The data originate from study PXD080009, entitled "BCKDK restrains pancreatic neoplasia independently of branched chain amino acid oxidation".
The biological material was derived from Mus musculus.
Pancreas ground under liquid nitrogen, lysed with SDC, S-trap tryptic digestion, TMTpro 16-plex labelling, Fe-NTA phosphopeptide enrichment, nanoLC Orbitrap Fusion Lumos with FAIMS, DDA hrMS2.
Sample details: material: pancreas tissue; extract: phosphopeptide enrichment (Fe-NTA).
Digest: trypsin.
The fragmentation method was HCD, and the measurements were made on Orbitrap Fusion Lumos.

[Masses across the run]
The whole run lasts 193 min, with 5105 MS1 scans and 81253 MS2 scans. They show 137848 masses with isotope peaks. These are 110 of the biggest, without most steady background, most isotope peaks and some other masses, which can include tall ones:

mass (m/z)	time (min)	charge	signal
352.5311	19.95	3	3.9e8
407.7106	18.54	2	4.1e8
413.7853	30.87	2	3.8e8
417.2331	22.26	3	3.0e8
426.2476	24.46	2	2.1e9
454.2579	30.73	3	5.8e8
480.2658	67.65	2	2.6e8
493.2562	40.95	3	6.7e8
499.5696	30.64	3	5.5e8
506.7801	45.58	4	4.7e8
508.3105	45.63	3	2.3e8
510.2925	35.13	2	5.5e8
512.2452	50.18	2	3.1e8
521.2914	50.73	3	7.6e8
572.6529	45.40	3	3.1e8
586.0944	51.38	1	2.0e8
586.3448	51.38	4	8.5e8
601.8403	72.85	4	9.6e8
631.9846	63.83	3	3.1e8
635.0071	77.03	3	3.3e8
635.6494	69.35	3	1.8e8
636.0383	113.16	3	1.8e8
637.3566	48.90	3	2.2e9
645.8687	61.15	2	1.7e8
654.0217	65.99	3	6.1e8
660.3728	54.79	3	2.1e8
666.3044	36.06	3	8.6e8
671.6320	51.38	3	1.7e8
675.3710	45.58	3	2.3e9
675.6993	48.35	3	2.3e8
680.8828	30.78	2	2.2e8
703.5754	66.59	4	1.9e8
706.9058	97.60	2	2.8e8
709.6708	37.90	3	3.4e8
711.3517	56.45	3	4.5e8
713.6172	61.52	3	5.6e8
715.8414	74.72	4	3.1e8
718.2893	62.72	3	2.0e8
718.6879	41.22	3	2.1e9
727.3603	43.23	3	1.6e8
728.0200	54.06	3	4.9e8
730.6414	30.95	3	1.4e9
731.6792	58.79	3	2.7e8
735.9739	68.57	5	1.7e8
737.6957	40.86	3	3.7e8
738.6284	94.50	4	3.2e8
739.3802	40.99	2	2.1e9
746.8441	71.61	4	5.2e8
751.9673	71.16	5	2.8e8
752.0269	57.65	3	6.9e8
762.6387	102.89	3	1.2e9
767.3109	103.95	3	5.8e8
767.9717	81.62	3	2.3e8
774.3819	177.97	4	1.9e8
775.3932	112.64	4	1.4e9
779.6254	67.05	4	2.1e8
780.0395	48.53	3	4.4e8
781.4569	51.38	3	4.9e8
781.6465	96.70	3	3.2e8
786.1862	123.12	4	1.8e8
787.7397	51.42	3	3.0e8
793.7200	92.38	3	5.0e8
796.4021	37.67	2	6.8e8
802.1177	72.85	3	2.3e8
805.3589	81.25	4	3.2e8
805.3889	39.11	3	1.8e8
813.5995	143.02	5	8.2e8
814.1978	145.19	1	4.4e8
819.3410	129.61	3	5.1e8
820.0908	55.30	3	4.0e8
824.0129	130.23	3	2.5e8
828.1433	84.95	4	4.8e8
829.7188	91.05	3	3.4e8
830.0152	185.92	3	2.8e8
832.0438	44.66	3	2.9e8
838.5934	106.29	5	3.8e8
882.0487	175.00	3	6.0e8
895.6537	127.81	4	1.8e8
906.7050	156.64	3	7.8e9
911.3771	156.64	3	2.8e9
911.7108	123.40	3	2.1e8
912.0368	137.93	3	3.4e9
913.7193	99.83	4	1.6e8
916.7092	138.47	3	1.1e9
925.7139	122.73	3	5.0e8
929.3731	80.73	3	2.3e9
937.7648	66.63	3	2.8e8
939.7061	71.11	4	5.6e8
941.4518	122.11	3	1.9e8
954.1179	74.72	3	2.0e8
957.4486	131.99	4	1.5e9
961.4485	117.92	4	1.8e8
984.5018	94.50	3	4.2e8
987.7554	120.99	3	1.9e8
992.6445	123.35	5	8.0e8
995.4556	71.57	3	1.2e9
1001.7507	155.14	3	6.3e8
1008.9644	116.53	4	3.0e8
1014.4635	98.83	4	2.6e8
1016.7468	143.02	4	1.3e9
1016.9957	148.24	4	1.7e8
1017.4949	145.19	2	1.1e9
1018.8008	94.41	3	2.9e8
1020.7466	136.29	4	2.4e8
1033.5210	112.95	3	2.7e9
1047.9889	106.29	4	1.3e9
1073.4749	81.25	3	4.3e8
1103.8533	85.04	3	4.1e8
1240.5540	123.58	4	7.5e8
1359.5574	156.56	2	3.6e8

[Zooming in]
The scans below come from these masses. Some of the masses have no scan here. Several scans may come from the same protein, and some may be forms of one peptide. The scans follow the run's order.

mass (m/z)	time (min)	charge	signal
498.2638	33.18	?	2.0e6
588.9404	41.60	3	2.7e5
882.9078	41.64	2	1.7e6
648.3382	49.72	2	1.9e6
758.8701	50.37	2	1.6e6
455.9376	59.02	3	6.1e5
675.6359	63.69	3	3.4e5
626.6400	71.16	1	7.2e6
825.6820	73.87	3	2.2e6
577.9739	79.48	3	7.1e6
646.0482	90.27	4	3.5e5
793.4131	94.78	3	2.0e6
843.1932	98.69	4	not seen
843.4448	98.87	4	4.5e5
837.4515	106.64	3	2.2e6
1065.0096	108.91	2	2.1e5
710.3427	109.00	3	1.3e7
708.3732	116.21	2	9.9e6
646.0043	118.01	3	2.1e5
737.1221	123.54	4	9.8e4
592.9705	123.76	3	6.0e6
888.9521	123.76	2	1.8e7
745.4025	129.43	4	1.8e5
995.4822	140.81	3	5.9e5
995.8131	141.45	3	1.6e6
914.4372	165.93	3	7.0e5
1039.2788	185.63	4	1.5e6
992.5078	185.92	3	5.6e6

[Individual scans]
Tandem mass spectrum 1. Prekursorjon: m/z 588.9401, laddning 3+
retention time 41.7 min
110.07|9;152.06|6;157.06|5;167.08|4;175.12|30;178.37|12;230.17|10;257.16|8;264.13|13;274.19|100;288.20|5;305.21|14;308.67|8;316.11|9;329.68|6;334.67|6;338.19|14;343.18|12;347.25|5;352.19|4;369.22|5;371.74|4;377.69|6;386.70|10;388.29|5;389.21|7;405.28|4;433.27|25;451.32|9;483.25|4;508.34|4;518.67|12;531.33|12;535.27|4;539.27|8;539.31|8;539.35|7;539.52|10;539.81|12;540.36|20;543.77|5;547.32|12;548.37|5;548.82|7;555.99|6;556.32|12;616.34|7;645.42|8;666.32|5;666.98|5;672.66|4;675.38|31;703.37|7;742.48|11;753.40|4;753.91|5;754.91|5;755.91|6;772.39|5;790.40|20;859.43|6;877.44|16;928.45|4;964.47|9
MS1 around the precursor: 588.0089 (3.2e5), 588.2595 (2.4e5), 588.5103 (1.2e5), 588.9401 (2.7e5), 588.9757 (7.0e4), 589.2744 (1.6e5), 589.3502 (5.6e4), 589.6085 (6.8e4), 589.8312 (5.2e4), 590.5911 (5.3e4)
Peak identities: 175.12 (y1), 274.19 (y2), 531.33 (y5), 675.38 (y7), 338.19 (y7++), 790.40 (y8), 877.44 (y9), 964.47 (y10), 433.27 (b1), 547.32 (b2), 257.16 (y2-NH3), 329.68 (y7-NH3++), 772.39 (y8-H2O), 386.70 (y8-H2O++), 859.43 (y9-H2O), 616.34 (b3-H3PO4), 703.37 (b4-H3PO4), 405.28 (a1), 305.21 (cleaved tag)
Putative IDs:
#1 [+304.2071]-QNS[+79.9663]SSSDSGGSIVR	90%
#2 [+304.2071]-QNSS[+79.9663]SSDSGGSIVR	5%
Positional isomers that this scan does not fully resolve.

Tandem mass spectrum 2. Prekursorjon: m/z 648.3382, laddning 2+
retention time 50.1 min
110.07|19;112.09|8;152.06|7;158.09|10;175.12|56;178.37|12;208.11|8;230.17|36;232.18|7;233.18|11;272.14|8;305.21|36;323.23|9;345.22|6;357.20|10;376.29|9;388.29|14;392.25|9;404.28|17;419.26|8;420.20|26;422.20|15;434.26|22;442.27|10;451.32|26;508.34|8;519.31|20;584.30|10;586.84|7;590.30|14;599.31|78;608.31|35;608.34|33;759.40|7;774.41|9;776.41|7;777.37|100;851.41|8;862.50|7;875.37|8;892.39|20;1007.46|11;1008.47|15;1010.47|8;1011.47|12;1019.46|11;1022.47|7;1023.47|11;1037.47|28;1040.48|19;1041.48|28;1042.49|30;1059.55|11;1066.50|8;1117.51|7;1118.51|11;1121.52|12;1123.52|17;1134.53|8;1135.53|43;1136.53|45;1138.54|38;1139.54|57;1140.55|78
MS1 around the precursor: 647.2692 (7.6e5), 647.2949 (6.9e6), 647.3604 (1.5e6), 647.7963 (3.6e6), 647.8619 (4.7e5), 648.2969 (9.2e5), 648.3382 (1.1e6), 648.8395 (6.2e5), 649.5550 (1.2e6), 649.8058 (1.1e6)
Peak identities: 175.12 (y1), 345.22 (y3), 777.37 (y7), 892.39 (y8), 404.28 (b1), 519.31 (b2), 1008.47 (b7), 158.09 (y1-NH3), 875.37 (y8-NH3), 376.29 (a1), 112.09 (immonium R-NH3), 305.21 (cleaved tag)
Putative IDs:
#1 [+304.2071]-VDGNC[+57.0215]TGLR	99%

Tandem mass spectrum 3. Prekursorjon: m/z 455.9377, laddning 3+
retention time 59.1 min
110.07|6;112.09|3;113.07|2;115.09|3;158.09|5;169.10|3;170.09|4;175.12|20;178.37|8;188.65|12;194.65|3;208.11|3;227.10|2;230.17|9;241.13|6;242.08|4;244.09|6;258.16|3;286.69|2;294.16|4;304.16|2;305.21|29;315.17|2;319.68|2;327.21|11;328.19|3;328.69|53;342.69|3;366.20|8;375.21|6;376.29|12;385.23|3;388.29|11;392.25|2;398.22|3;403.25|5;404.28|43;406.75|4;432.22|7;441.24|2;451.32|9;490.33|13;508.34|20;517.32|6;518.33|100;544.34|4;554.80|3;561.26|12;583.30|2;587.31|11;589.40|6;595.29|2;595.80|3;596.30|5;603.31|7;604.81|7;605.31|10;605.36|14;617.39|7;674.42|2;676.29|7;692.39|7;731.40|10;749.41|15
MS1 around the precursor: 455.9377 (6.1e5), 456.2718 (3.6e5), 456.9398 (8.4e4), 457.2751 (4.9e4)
Peak identities: 451.32 (y1), 508.34 (y2), 605.36 (y3), 692.39 (y4), 749.41 (y5), 375.21 (y5++), 404.28 (b1), 518.33 (b2), 617.39 (b3), 674.42 (b4), 731.40 (y5-H2O), 366.20 (y5-H2O++), 376.29 (a1), 490.33 (a2), 589.40 (a3), 242.08 (int(GSD[-18.0106])), 305.21 (cleaved tag)
Putative IDs:
#1 [+304.2071]-VNVGSD[-18.0106]GK[+304.2071]	50%
#2 [+304.2071]-VNVGS[-18.0106]DGK[+304.2071]	40%
Positional isomers that this scan does not fully resolve.

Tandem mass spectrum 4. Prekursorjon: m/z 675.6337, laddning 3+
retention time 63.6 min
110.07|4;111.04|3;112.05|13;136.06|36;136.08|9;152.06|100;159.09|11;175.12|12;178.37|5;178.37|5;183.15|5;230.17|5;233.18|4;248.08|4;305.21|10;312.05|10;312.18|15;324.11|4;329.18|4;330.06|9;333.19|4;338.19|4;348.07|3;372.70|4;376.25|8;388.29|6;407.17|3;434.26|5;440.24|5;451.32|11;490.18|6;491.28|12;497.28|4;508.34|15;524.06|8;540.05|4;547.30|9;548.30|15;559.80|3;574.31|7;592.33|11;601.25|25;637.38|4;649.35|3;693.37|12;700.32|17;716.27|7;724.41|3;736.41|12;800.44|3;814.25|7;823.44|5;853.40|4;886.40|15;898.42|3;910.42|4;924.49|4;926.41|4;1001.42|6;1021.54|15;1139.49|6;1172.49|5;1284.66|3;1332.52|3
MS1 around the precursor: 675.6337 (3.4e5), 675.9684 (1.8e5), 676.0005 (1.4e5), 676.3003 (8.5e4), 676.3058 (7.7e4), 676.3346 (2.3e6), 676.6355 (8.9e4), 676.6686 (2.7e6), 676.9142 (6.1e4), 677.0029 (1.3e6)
Peak identities: 175.12 (y1), 312.18 (y2), 601.25 (y4), 700.32 (y5), 886.40 (y6), 1001.42 (y7), 1172.49 (y9), 1332.52 (y10), 376.25 (b1), 491.28 (b2), 592.33 (b3), 693.37 (b4), 853.40 (b5), 910.42 (b6), 1139.49 (b8), 574.31 (b3-H2O), 110.07 (immonium H), 159.09 (immonium W), 305.21 (cleaved tag)
Putative IDs:
#1 [+304.2071]-ADTTC[+57.0215]GNDWVC[+57.0215]EHR	99%

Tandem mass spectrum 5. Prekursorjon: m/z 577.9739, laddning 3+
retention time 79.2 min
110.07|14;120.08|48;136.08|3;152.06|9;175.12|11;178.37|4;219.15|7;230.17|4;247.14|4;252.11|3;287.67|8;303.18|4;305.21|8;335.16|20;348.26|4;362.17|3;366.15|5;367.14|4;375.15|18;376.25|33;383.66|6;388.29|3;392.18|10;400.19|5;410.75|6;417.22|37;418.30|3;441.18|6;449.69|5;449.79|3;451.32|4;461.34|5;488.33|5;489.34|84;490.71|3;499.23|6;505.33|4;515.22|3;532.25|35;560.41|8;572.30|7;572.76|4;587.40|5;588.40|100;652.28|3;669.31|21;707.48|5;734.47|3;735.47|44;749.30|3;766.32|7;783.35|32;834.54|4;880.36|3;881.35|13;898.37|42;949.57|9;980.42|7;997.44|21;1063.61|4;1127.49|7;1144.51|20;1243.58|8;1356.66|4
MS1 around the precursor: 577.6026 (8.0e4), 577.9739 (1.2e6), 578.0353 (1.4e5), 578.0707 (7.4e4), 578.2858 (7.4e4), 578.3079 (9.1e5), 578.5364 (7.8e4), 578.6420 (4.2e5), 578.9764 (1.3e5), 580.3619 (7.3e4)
Peak identities: 175.12 (y1), 303.18 (y2), 417.22 (y3), 532.25 (y4), 669.31 (y5), 335.16 (y5++), 783.35 (y6), 392.18 (y6++), 898.37 (y7), 449.69 (y7++), 997.44 (y8), 499.23 (y8++), 1144.51 (y9), 572.76 (y9++), 1243.58 (y10), 1356.66 (y11), 376.25 (b1), 489.34 (b2), 588.40 (b3), 735.47 (b4), 834.54 (b5), 949.57 (b6), 1063.61 (b7), 400.19 (y3-NH3), 515.22 (y4-NH3), 652.28 (y5-NH3), 766.32 (y6-NH3), 383.66 (y6-NH3++), 880.36 (y7-H2O), 881.35 (y7-NH3), 441.18 (y7-NH3++), 980.42 (y8-NH3), 490.71 (y8-NH3++), 1127.49 (y9-NH3), 348.26 (a1), 461.34 (a2), 560.41 (a3), 707.48 (a4), 572.30 (p-NH3+++), 219.15 (int(VF-CO)), 247.14 (int(VF)), 252.11 (int(NH)), 362.17 (int(FVD)), 367.14 (int(DNH)), 110.07 (immonium H), 120.08 (immonium F), 305.21 (cleaved tag)
Putative IDs:
#1 [+304.2071]-ALVFVDNHDNQR	99%

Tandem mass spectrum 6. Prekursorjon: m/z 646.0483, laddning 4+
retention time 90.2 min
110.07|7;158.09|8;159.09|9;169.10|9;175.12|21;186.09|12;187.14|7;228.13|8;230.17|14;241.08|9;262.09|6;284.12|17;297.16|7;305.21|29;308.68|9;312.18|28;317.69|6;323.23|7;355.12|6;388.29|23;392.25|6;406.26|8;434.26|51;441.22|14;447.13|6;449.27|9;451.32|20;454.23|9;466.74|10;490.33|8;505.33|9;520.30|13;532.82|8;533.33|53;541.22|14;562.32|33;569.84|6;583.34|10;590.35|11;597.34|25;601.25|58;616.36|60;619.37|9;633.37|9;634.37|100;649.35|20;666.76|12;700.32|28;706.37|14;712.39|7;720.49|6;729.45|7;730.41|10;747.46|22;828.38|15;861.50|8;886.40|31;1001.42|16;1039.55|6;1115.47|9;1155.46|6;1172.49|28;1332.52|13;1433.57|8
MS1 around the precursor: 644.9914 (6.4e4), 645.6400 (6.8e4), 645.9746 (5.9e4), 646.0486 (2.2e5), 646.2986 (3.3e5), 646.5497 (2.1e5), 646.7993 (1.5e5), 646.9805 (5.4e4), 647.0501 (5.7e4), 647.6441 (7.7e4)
Compared with scan 4, this peptide measures about 556.28 Da heavier. The peaks in common include that scan's y1, y2, y4, y5, y6, y7, y9 and y10.
Peak identities: 175.12 (y1), 312.18 (y2), 441.22 (y3), 601.25 (y4), 700.32 (y5), 886.40 (y6), 1001.42 (y7), 1115.47 (y8), 1172.49 (y9), 1332.52 (y10), 666.76 (y10++), 1433.57 (y11), 434.26 (b1), 533.33 (b2), 634.37 (b3), 747.46 (b4), 861.50 (b5), 158.09 (y1-NH3), 1155.46 (y9-NH3), 616.36 (b3-H2O), 729.45 (b4-H2O), 406.26 (a1), 505.33 (a2), 186.09 (int(NA)), 228.13 (int(IN)), 262.09 (int(TC[+57.0215])), 447.13 (int(C[+57.0215]GND)), 110.07 (immonium H), 159.09 (immonium W), 305.21 (cleaved tag)
Putative IDs:
#1 [+304.2071]-EVTINADTTC[+57.0215]GNDWVC[+57.0215]EHR	99%

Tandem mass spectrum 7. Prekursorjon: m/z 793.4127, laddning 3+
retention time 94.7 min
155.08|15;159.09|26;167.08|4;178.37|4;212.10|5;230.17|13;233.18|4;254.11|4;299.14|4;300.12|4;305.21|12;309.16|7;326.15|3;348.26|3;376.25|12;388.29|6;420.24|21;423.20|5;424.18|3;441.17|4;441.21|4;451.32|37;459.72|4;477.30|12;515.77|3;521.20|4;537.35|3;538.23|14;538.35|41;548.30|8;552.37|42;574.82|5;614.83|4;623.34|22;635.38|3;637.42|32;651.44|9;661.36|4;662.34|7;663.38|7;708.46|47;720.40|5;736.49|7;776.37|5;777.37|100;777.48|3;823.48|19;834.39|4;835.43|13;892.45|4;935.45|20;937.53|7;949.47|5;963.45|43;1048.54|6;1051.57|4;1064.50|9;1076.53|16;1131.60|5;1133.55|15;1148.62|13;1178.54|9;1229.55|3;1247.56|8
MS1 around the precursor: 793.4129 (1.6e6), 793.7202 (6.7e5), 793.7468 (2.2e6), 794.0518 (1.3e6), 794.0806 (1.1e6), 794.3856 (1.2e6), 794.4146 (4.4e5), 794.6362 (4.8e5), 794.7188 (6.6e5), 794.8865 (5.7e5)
Peak identities: 451.32 (y1), 552.37 (y2), 651.44 (y3), 708.46 (y4), 823.48 (y5), 937.53 (y6), 1051.57 (y7), 1148.62 (y8), 574.82 (y8++), 623.34 (y9++), 420.24 (b1), 548.30 (b2), 662.34 (b3), 777.37 (b4), 963.45 (b5), 1076.53 (b6), 1133.55 (b7), 1131.60 (y8-NH3), 614.83 (y9-NH3++), 935.45 (a5), 1048.54 (a6), 155.08 (int(GP)), 212.10 (int(PN)), 309.16 (int(PPN)), 326.15 (int(PNN)), 423.20 (int(PPNN)), 441.17 (int(PNNN[+0.9840])), 538.23 (int(PPNNN[+0.9840])), 159.09 (immonium W), 305.21 (cleaved tag)
Putative IDs:
#1 [+304.2071]-DQNDWIGPPNNN[+0.9840]GVTK[+304.2071]	99%

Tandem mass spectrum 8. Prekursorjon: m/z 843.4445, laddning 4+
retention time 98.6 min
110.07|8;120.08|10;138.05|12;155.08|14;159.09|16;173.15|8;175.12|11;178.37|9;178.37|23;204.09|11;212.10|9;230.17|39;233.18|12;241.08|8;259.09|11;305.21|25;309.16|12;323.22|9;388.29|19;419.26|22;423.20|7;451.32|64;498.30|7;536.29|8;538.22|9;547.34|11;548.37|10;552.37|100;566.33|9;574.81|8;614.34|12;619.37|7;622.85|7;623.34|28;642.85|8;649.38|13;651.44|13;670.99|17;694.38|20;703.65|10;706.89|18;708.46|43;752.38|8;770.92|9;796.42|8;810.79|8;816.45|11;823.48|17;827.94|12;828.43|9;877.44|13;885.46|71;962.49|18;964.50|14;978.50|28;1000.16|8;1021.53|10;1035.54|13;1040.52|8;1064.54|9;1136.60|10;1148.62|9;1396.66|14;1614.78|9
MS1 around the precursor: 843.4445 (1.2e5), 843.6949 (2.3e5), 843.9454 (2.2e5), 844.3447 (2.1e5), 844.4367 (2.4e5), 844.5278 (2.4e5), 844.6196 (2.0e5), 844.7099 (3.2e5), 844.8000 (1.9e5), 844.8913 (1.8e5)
Compared with scan 7, this peptide measures about 992.53 Da heavier. Shared peaks include scan 7's y1, y2, y3, y4, y5, y8, y8++ and y9++.
Peak identities: 451.32 (y1), 552.37 (y2), 651.44 (y3), 708.46 (y4), 823.48 (y5), 1148.62 (y8), 574.81 (y8++), 623.34 (y9++), 419.26 (b1), 566.33 (b2), 694.38 (b3), 649.38 (b6++), 706.89 (b7++), 770.92 (b8++), 827.94 (b9++), 885.46 (b10++), 978.50 (b11++), 614.34 (y9-H2O++), 642.85 (y10-H2O++), 155.08 (int(GP)), 212.10 (int(PN)), 309.16 (int(PPN)), 423.20 (int(PPNN)), 538.22 (int(PPNNN[+0.9840])), 120.08 (immonium F), 159.09 (immonium W), 305.21 (cleaved tag)
Putative IDs:
#1 [+304.2071]-NFQNGK[+304.2071]DQNDWIGPPNNN[+0.9840]GVTK[+304.2071]	98%

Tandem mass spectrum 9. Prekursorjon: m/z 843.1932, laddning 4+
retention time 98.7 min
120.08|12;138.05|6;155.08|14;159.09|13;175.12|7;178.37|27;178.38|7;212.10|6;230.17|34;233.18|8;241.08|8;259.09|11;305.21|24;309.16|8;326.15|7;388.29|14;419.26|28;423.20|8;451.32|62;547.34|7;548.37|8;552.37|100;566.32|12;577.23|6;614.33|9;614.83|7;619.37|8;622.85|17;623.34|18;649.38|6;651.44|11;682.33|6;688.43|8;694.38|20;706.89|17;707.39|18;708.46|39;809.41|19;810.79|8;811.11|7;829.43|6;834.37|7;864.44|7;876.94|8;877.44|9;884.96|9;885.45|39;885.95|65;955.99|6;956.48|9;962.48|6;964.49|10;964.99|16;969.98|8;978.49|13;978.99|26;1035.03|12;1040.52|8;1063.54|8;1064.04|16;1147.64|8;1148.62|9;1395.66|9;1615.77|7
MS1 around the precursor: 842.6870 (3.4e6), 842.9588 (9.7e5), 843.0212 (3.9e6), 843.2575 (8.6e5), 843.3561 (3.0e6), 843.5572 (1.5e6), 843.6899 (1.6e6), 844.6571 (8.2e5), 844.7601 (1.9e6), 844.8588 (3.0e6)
Compared with scan 8, the neutral mass is about 1.01 Da lighter. The peaks in common include scan 8's b6++, b7++, b10++, b11++, y1, y2, y3 and y4. Moved by the same mass, divided by the ion's charge: that scan's y8 to 1147.64, y9++ to 622.85.
Peak identities: 451.32 (y1), 552.37 (y2), 651.44 (y3), 708.46 (y4), 1147.64 (y8), 622.85 (y9++), 419.26 (b1), 566.32 (b2), 694.38 (b3), 649.38 (b6++), 706.89 (b7++), 885.45 (b10++), 978.49 (b11++), 1035.03 (b12++), 1063.54 (b13++), 614.33 (y9-NH3++), 876.94 (b10-NH3++), 969.98 (b11-NH3++), 155.08 (int(GP)), 212.10 (int(PN)), 309.16 (int(PPN)), 326.15 (int(PNN)), 423.20 (int(PPNN)), 120.08 (immonium F), 159.09 (immonium W), 305.21 (cleaved tag), 707.39 (b7++ iso1), 885.95 (b10++ iso1), 978.99 (b11++ iso1), 1064.04 (b13++ iso1)
Putative IDs:
#1 [+304.2071]-NFQNGK[+304.2071]DQNDWIGPPNNNGVTK[+304.2071]	90%

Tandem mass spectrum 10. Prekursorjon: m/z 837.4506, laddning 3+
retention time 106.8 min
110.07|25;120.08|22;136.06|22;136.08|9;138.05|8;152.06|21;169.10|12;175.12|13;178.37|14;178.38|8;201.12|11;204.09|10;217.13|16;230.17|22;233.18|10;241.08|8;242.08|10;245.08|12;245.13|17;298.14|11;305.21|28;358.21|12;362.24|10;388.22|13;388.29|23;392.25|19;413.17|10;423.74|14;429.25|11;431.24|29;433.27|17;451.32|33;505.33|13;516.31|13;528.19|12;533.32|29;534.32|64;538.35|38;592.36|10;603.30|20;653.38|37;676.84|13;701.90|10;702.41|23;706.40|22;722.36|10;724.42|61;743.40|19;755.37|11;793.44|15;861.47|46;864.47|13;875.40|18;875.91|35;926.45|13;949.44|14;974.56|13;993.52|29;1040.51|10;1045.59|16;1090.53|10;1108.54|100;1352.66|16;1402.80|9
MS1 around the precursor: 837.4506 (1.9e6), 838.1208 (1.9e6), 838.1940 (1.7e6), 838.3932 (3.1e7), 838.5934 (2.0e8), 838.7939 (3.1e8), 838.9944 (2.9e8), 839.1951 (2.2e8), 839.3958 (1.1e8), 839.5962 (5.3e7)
Peak identities: 451.32 (y1), 538.35 (y2), 653.38 (y3), 724.42 (y4), 861.47 (y5), 431.24 (y5++), 974.56 (y6), 1045.59 (y7), 1402.80 (y10), 701.90 (y10++), 392.25 (b1), 505.33 (b2), 592.36 (b3), 706.40 (b4), 793.44 (b5), 864.47 (b6), 993.52 (b7), 1108.54 (b8), 1352.66 (b10), 1090.53 (b8-H2O), 201.12 (int(IS)), 217.13 (int(PF-CO)), 245.08 (int(ED)), 245.13 (int(PF)), 358.21 (int(PFI)), 413.17 (int(AEDP)), 429.25 (int(PFIA)), 110.07 (immonium H), 120.08 (immonium F), 305.21 (cleaved tag)
Putative IDs:
#1 [+304.2071]-SISNSAEDPFIAIHADSK[+304.2071]	99%

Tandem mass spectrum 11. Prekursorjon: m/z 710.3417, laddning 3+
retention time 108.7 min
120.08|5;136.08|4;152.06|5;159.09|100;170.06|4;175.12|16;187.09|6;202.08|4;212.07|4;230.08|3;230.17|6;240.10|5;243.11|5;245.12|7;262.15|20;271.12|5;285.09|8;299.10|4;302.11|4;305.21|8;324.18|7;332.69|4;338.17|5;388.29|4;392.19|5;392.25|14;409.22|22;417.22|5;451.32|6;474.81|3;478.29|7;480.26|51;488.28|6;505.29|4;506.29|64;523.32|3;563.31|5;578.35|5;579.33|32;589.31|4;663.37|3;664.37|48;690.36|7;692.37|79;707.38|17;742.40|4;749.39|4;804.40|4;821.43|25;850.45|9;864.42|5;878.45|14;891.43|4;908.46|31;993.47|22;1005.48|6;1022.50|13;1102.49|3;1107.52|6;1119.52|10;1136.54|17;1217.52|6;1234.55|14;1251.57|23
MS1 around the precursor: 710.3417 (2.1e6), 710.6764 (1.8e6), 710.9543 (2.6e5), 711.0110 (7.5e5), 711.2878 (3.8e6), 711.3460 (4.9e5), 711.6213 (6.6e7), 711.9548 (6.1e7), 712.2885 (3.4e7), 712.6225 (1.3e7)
Peak identities: 175.12 (y1), 262.15 (y2), 409.22 (y3), 480.26 (y4), 579.33 (y5), 707.38 (y6), 821.43 (y7), 908.46 (y8), 1022.50 (y9), 1136.54 (y10), 1251.57 (y11), 392.25 (b1), 506.29 (b2), 692.37 (b3), 878.45 (b4), 993.47 (b5), 1107.52 (b6), 245.12 (y2-NH3), 392.19 (y3-NH3), 690.36 (y6-NH3), 804.40 (y7-NH3), 891.43 (y8-NH3), 1005.48 (y9-NH3), 1119.52 (y10-NH3), 1234.55 (y11-NH3), 488.28 (b2-H2O), 478.29 (a2), 664.37 (a3), 850.45 (a4), 202.08 (int(NS)), 230.08 (int(DN)), 243.11 (int(NQ)), 302.11 (int(WD)), 120.08 (immonium F), 159.09 (immonium W), 305.21 (cleaved tag)
Putative IDs:
#1 [+304.2071]-SNWWDNNSNQVAFSR	99%

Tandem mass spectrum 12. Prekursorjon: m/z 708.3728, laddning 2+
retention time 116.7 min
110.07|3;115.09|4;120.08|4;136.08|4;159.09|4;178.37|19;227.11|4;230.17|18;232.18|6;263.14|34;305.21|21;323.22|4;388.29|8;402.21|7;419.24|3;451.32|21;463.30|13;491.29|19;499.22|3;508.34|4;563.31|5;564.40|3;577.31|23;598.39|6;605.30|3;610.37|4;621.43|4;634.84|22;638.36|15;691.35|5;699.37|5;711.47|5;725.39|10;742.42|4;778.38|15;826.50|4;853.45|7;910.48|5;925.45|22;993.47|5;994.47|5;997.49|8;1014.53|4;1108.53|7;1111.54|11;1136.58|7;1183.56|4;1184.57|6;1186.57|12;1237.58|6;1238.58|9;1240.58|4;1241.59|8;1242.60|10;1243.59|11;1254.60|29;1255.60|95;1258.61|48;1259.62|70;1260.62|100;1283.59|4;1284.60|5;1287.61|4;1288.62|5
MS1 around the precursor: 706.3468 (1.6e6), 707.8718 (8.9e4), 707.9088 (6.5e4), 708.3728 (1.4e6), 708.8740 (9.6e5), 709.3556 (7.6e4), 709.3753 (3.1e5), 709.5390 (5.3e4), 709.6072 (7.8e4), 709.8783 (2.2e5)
Peak identities: 263.14 (y2), 419.24 (y3), 691.35 (y6), 778.38 (y7), 925.45 (y8), 491.29 (b1), 638.36 (b2), 725.39 (b3), 853.45 (b4), 910.48 (b5), 577.31 (b7++), 402.21 (y3-NH3), 1136.58 (b7-NH3), 463.30 (a1), 610.37 (a2), 699.37 (p-H2O++), 120.08 (immonium F), 159.09 (immonium W), 305.21 (cleaved tag)
Putative IDs:
#1 [+304.2071]-WFSQGSRPF	99%

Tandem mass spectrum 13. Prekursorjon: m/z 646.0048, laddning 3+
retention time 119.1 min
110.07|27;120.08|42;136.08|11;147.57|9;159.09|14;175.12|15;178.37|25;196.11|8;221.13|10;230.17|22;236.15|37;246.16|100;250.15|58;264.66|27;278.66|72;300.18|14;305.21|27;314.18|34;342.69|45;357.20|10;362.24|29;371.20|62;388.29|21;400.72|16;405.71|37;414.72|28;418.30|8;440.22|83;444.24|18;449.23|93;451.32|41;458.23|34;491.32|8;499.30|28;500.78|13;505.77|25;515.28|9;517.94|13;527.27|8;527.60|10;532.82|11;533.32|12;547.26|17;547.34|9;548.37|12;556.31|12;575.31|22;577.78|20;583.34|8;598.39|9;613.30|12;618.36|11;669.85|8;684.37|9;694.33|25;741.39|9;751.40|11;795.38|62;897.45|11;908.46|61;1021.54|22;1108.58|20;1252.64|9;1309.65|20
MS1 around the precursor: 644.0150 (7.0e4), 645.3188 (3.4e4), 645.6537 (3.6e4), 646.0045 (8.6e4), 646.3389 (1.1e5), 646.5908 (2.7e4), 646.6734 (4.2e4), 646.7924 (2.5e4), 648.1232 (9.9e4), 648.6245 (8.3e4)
Peak identities: 175.12 (y1), 246.16 (y2), 547.26 (y4), 694.33 (y5), 795.38 (y6), 908.46 (y7), 1021.54 (y8), 1108.58 (y9), 1252.64 (y11), 1309.65 (y12), 362.24 (b1), 499.30 (b2), 250.15 (b2++), 556.31 (b3), 278.66 (b3++), 314.18 (b4++), 684.37 (b5), 342.69 (b5++), 741.39 (b6), 371.20 (b6++), 414.72 (b7++), 458.23 (b8++), 405.71 (b7-H2O++), 897.45 (b8-H2O), 449.23 (b8-H2O++), 505.77 (b9-H2O++), 110.07 (immonium H), 120.08 (immonium F), 159.09 (immonium W), 305.21 (cleaved tag)
Putative IDs:
#1 [+304.2071]-GHGAGGSSILTFWDAR	99%

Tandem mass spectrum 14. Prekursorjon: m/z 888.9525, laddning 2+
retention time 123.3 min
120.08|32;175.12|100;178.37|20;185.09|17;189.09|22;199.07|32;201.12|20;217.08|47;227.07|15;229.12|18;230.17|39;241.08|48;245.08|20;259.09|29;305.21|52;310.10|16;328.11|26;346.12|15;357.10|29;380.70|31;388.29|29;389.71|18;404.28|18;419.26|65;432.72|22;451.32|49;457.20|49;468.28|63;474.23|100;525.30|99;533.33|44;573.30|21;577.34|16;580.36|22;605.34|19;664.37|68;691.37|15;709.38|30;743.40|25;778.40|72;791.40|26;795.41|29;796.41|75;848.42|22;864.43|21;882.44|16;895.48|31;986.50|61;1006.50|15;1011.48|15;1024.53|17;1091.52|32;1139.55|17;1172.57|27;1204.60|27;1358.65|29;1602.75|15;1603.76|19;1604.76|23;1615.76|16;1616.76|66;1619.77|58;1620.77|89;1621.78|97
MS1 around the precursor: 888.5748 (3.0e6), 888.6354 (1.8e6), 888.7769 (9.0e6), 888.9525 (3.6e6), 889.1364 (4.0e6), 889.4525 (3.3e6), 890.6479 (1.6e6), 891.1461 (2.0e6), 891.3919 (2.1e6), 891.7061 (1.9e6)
Peak identities: 175.12 (y1), 474.23 (y4), 573.30 (y5), 743.40 (y7), 986.50 (y9), 1172.57 (y11), 1358.65 (y12), 419.26 (b1), 605.34 (b2), 791.40 (b4), 848.42 (b5), 1091.52 (b7), 1204.60 (b8), 457.20 (y4-NH3), 577.34 (a2), 305.21 (cleaved tag)
Putative IDs:
#1 [+304.2071]-NWGEGWGLVPSDR	99%

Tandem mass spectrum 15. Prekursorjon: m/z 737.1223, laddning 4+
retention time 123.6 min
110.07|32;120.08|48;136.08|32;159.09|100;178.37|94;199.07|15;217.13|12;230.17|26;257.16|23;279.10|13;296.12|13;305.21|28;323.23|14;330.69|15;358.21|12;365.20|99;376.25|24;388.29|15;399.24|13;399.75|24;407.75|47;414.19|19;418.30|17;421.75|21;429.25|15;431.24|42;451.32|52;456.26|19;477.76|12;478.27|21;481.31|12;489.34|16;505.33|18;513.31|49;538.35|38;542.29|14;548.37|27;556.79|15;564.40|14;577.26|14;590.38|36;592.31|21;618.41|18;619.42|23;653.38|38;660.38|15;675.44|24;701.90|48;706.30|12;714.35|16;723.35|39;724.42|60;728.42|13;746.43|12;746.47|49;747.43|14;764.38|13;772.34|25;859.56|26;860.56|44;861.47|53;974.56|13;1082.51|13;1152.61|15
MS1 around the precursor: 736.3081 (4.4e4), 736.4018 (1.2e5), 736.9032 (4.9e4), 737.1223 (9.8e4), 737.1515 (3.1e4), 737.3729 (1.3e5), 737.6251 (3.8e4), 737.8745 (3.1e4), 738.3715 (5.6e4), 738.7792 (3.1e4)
Relative to scan 10, this peptide measures about 435.13 Da heavier. Shared peaks include that scan's y1, y2, y3, y4, y5, y5++, y6 and y10++.
Peak identities: 451.32 (y1), 538.35 (y2), 653.38 (y3), 724.42 (y4), 861.47 (y5), 431.24 (y5++), 974.56 (y6), 701.90 (y10++), 376.25 (b1), 513.31 (b2), 257.16 (b2++), 660.38 (b3), 330.69 (b3++), 414.19 (b4++), 772.34 (b11++), 365.20 (b4-H3PO4++), 421.75 (b5-H3PO4++), 723.35 (b11-H3PO4++), 358.21 (int(PFI)), 429.25 (int(PFIA)), 110.07 (immonium H), 120.08 (immonium F), 305.21 (cleaved tag)
Putative IDs:
#1 [+304.2071]-AHFS[+79.9663]ISNSAEDPFIAIHADSK[+304.2071]	99%

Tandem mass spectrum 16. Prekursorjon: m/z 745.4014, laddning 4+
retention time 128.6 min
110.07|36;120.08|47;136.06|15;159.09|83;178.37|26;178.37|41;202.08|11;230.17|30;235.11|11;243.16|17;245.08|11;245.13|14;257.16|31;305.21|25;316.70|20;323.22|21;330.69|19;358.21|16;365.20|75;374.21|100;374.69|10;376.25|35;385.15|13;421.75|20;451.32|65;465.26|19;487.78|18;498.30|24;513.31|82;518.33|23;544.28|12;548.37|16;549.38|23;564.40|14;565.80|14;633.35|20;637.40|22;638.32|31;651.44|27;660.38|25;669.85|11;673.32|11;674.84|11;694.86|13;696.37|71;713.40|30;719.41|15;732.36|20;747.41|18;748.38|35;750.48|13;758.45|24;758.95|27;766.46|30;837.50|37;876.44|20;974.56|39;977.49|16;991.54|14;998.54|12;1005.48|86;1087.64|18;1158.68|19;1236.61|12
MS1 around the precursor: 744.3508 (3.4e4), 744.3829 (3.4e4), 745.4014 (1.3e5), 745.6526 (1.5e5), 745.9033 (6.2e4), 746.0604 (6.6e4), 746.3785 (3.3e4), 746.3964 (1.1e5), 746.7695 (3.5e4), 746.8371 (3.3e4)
Against scan 15, the neutral mass is about 33.12 Da heavier. The peaks in common include scan 15's b1, b2, b2++, b3 and b3++.
Peak identities: 564.40 (y2), 651.44 (y3), 766.46 (y4), 837.50 (y5), 974.56 (y6), 487.78 (y6++), 1087.64 (y7), 1158.68 (y8), 758.45 (y11++), 376.25 (b1), 513.31 (b2), 257.16 (b2++), 660.38 (b3), 330.69 (b3++), 747.41 (b4), 374.21 (b4++), 674.84 (b10++), 732.36 (b11++), 365.20 (b4-H2O++), 421.75 (b5-H2O++), 465.26 (b6-H2O++), 565.80 (b8-H2O++), 719.41 (a4), 202.08 (int(SN)), 235.11 (int(FS)), 245.08 (int(ED)), 245.13 (int(PF)), 358.21 (int(PFI)), 110.07 (immonium H), 120.08 (immonium F), 305.21 (cleaved tag), 758.95 (y11++ iso1)
Putative IDs:
#1 [+304.2071]-AHFSISNSAEDPFIAIHADSK[+304.2071]L	99%

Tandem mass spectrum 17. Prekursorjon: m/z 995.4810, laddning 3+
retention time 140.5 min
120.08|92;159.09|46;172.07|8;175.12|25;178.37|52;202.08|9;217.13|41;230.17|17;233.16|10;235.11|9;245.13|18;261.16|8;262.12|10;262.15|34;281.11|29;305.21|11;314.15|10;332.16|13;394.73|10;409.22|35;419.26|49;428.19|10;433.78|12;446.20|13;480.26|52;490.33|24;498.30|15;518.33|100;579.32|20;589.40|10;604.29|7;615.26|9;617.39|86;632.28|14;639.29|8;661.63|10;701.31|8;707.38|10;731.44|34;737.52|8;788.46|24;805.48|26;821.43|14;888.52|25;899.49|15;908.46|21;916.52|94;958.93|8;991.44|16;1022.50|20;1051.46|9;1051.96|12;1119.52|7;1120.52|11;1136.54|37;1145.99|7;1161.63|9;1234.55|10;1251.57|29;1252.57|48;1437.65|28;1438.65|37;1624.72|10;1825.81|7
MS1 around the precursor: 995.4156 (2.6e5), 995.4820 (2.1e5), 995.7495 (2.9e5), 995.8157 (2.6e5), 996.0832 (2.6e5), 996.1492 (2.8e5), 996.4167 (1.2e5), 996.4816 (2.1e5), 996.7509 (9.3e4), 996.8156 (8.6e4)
Compared with scan 11, this peptide measures about 855.42 Da heavier. Recurring here: that scan's y4, y5, y6, y7, y8, y9, y10 and y11.
Peak identities: 175.12 (y1), 262.15 (y2), 409.22 (y3), 480.26 (y4), 579.32 (y5), 707.38 (y6), 821.43 (y7), 908.46 (y8), 1022.50 (y9), 1136.54 (y10), 1251.57 (y11), 1437.65 (y12), 419.26 (b1), 518.33 (b2), 617.39 (b3), 731.44 (b4), 788.46 (b5), 916.52 (b6), 245.13 (y2-NH3), 1119.52 (y10-NH3), 1234.55 (y11-NH3), 899.49 (b6-NH3), 490.33 (a2), 589.40 (a3), 888.52 (a6), 172.07 (int(NG)), 202.08 (int(SN)), 235.11 (int(FS)), 314.15 (int(PFS-H2O)), 332.16 (int(PFS)), 446.20 (int(PFSN)), 632.28 (int(PFSNW)), 120.08 (immonium F), 159.09 (immonium W), 305.21 (cleaved tag), 1438.65 (y12 iso1)
Putative IDs:
#1 [+304.2071]-NVVNGQPFSNWWDNNSNQVAFSR	99%

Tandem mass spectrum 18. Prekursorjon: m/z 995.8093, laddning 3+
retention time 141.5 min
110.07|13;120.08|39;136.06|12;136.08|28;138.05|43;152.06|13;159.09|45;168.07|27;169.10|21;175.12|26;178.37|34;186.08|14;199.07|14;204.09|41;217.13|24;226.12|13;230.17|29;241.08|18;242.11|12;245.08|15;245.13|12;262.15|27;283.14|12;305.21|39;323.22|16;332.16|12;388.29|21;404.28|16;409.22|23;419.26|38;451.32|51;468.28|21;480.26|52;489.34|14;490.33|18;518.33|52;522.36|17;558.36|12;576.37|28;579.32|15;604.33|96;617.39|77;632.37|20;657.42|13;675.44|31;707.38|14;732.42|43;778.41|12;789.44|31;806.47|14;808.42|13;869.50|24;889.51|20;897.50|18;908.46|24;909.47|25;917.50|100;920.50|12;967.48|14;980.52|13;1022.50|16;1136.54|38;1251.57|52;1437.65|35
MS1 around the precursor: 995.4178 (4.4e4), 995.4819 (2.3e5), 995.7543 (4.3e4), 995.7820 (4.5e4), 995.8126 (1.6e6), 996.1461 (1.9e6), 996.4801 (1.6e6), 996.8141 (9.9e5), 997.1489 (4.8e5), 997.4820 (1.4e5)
Relative to scan 17, this peptide measures about 0.98 Da heavier. Shared peaks include scan 17's y4, y5, y6, y8, y9, y10, y11 and y12. Shifted by that mass: scan 17's b4 to 732.42, b5 to 789.44, b6 to 917.50.
Peak identities: 175.12 (y1), 262.15 (y2), 409.22 (y3), 480.26 (y4), 579.32 (y5), 707.38 (y6), 908.46 (y8), 1022.50 (y9), 1136.54 (y10), 1251.57 (y11), 1437.65 (y12), 419.26 (b1), 518.33 (b2), 617.39 (b3), 732.42 (b4), 789.44 (b5), 917.50 (b6), 245.13 (y2-NH3), 490.33 (a2), 889.51 (a6), 226.12 (int(QP)), 283.14 (int(GQP)), 332.16 (int(PFS)), 120.08 (immonium F), 159.09 (immonium W), 305.21 (cleaved tag), 909.47 (y8 iso1)
Putative IDs:
#1 [+304.2071]-NVVN[+0.9840]GQPFSNWWDNNSNQVAFSR	99%

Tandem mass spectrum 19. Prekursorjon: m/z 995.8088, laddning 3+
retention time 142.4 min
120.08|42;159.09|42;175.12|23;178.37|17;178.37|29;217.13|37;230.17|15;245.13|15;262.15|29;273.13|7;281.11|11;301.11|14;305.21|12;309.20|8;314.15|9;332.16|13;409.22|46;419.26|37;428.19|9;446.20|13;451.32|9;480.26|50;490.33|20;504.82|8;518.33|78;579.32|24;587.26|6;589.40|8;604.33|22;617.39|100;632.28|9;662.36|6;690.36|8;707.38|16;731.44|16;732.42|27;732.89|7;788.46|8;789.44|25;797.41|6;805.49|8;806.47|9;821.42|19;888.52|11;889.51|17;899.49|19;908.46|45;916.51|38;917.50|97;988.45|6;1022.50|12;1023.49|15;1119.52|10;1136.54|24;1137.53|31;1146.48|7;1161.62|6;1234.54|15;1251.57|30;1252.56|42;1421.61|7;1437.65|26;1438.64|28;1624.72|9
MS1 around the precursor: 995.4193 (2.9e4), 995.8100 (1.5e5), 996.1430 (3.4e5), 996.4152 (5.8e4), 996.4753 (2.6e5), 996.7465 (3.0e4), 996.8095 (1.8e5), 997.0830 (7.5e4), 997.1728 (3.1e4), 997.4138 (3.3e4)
The same precursor as scan 18. Recurring here: scan 18's y4, y5, y6, y8, y9, y10, y11 and y12.
Peak identities: 175.12 (y1), 262.15 (y2), 409.22 (y3), 480.26 (y4), 579.32 (y5), 707.38 (y6), 821.42 (y7), 908.46 (y8), 1022.50 (y9), 1136.54 (y10), 1251.57 (y11), 1437.65 (y12), 1234.54 (y21++), 419.26 (b1), 518.33 (b2), 617.39 (b3), 732.42 (b4), 789.44 (b5), 917.50 (b6), 1161.62 (b8), 245.13 (y2-NH3), 690.36 (y6-NH3), 1119.52 (y10-NH3), 899.49 (b6-H2O), 490.33 (a2), 589.40 (a3), 889.51 (a6), 301.11 (int(N[+0.9840]GQ)), 314.15 (int(PFS-H2O)), 332.16 (int(PFS)), 446.20 (int(PFSN)), 632.28 (int(PFSNW)), 120.08 (immonium F), 159.09 (immonium W), 305.21 (cleaved tag), 1438.64 (y12 iso1)
Putative IDs:
#1 [+304.2071]-NVVN[+0.9840]GQPFSNWWDNNSNQVAFSR	95%

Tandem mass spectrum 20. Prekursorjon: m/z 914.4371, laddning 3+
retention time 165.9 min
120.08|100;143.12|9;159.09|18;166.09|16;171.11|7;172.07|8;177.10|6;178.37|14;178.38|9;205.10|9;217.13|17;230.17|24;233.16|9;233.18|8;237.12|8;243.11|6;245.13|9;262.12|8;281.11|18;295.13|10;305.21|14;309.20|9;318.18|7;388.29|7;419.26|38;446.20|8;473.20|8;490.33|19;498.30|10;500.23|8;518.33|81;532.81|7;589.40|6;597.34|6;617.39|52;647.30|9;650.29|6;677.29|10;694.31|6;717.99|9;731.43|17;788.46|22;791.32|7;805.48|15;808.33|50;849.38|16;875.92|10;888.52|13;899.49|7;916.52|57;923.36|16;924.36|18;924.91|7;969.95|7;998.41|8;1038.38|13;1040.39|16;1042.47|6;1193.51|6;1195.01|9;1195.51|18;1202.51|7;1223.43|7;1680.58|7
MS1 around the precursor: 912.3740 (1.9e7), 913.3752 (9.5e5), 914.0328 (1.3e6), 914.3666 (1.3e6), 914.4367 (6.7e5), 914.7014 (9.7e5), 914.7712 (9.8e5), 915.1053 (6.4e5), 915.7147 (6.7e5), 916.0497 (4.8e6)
Compared with scan 17, this peptide measures about 243.13 Da lighter. Shared peaks include that scan's b1, b2, b3, b4, b5 and b6. Shifted by that mass: scan 17's y3 to 166.09 (y1 here), y4 to 237.12 (y2 here).
Peak identities: 166.09 (y1), 237.12 (y2), 419.26 (b1), 518.33 (b2), 617.39 (b3), 731.43 (b4), 788.46 (b5), 916.52 (b6), 318.18 (y3-H2O), 899.49 (b6-NH3), 490.33 (a2), 589.40 (a3), 888.52 (a6), 143.12 (int(VA-CO)), 171.11 (int(VA)), 172.07 (int(NG)), 217.13 (int(PF-CO)), 243.11 (int(NQ)), 245.13 (int(PF)), 446.20 (int(PFSN)), 120.08 (immonium F), 159.09 (immonium W), 305.21 (cleaved tag)
Putative IDs:
#1 [+304.2071]-NVVNGQPFSNWWDNNSNQVAF	90%

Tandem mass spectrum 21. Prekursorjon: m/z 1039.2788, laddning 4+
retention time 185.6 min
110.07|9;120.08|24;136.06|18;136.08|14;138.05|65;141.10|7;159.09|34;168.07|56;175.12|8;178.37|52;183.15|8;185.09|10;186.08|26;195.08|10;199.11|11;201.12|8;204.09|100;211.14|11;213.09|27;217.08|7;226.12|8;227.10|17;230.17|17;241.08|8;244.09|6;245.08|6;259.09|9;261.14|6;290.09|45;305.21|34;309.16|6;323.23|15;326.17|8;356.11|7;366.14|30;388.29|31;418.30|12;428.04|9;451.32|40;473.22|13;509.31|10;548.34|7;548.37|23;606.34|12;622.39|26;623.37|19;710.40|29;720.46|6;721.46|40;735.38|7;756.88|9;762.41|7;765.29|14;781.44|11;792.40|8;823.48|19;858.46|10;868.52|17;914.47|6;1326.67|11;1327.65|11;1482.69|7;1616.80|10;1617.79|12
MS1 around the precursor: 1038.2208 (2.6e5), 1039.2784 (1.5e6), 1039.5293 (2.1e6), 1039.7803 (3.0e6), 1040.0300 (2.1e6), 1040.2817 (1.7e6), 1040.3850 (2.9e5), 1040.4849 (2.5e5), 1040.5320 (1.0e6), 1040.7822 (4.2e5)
Peak identities: 451.32 (y1), 623.37 (y3), 710.40 (y4), 823.48 (y5), 509.31 (b2), 622.39 (b3), 721.46 (b4), 868.52 (b5), 1326.67 (b9), 548.34 (y2-H2O), 606.34 (y3-NH3), 226.12 (int(PAG)), 120.08 (immonium F), 136.08 (immonium Y), 159.09 (immonium W), 305.21 (cleaved tag)
Putative IDs:
#1 [+304.2071]-GFIVFNNDDWALSATLQTGLPAGTYC[+57.0215]DVISGDK[+304.2071]	90%

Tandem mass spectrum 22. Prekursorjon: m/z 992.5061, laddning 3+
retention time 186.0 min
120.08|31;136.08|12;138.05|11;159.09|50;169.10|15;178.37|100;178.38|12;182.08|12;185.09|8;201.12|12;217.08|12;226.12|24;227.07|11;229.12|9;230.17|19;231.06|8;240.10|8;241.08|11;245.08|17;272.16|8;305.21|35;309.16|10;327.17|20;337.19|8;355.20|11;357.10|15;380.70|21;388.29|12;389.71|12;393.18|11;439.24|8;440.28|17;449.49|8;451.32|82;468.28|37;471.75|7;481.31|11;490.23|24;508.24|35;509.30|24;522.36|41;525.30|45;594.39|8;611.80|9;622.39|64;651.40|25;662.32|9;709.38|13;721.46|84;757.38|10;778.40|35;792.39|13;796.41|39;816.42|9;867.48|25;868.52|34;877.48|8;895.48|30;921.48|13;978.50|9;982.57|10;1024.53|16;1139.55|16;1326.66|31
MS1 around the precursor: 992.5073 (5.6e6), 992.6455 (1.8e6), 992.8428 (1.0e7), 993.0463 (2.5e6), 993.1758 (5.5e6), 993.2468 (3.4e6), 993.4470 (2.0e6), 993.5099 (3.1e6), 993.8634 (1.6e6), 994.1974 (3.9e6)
Relative to scan 21, the neutral mass is about 1178.59 Da lighter. Shared peaks include that scan's b2, b3, b4, b5 and b9.
Peak identities: 182.08 (y1), 508.24 (y5), 509.30 (b2), 622.39 (b3), 721.46 (b4), 868.52 (b5), 982.57 (b6), 1326.66 (b9), 393.18 (y4-H2O), 490.23 (y5-H2O), 481.31 (a2), 594.39 (a3), 226.12 (int(PAG)), 272.16 (int(ALS)), 327.17 (int(PAGT)), 120.08 (immonium F), 136.08 (immonium Y), 159.09 (immonium W), 305.21 (cleaved tag)
Putative IDs:
#1 [+304.2071]-GFIVFNNDDWALSATLQTGLPAGTY	90%

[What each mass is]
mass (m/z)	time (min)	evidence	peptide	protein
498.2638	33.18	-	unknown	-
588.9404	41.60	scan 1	[+304.2071]-QNS[+79.9663]SSSDSGGSIVR (site uncertain)	Eps8
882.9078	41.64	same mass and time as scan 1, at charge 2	[+304.2071]-QNS[+79.9663]SSSDSGGSIVR (site uncertain)	Eps8
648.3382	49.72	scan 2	[+304.2071]-VDGNC[+57.0215]TGLR	Amy2a5
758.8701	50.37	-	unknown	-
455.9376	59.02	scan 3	[+304.2071]-VNVGSD[-18.0106]GK[+304.2071] (site uncertain)	Amy2a5
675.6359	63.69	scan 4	[+304.2071]-ADTTC[+57.0215]GNDWVC[+57.0215]EHR	Amy2a5
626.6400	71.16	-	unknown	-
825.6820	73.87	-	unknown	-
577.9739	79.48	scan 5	[+304.2071]-ALVFVDNHDNQR	Amy2a5 (or a close relative)
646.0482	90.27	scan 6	[+304.2071]-EVTINADTTC[+57.0215]GNDWVC[+57.0215]EHR	Amy2a5
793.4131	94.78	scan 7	[+304.2071]-DQNDWIGPPNNN[+0.9840]GVTK[+304.2071]	Amy2a5
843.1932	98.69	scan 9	[+304.2071]-NFQNGK[+304.2071]DQNDWIGPPNNNGVTK[+304.2071]	Amy2a5
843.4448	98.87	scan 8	[+304.2071]-NFQNGK[+304.2071]DQNDWIGPPNNN[+0.9840]GVTK[+304.2071]	Amy2a5
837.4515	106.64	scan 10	[+304.2071]-SISNSAEDPFIAIHADSK[+304.2071]	Amy2a5
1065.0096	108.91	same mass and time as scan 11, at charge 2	[+304.2071]-SNWWDNNSNQVAFSR	Amy2a5
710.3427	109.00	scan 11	[+304.2071]-SNWWDNNSNQVAFSR	Amy2a5
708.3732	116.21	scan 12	[+304.2071]-WFSQGSRPF	Amy2a5 (or a close relative)
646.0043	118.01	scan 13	[+304.2071]-GHGAGGSSILTFWDAR	Amy2a5
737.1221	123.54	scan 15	[+304.2071]-AHFS[+79.9663]ISNSAEDPFIAIHADSK[+304.2071]	Amy2a5
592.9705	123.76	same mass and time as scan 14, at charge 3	[+304.2071]-NWGEGWGLVPSDR	Amy2a5
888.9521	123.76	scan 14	[+304.2071]-NWGEGWGLVPSDR	Amy2a5
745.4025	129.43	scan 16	[+304.2071]-AHFSISNSAEDPFIAIHADSK[+304.2071]L	Amy2a5
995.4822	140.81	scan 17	[+304.2071]-NVVNGQPFSNWWDNNSNQVAFSR	Amy2a5
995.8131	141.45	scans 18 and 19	[+304.2071]-NVVN[+0.9840]GQPFSNWWDNNSNQVAFSR	Amy2a5
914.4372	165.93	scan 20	[+304.2071]-NVVNGQPFSNWWDNNSNQVAF	Amy2a5
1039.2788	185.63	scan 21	[+304.2071]-GFIVFNNDDWALSATLQTGLPAGTYC[+57.0215]DVISGDK[+304.2071]	Amy2a5
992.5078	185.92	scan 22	[+304.2071]-GFIVFNNDDWALSATLQTGLPAGTY	Amy2a5

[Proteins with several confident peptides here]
- Scans 2, 3, 4, 5, 6, 7, 8, 9, 10, 11, 12, 13, 14, 15, 16, 17, 18, 19, 20, 21 and 22: 18 peptides of Pancreatic alpha-amylase 2a5 (Amy2a5, P00688). These scans cover residues 233-241, 291-331, 359-399, 411-433 and 437-508 of its 508 residues. 2 of the peptides could also come from a close relative.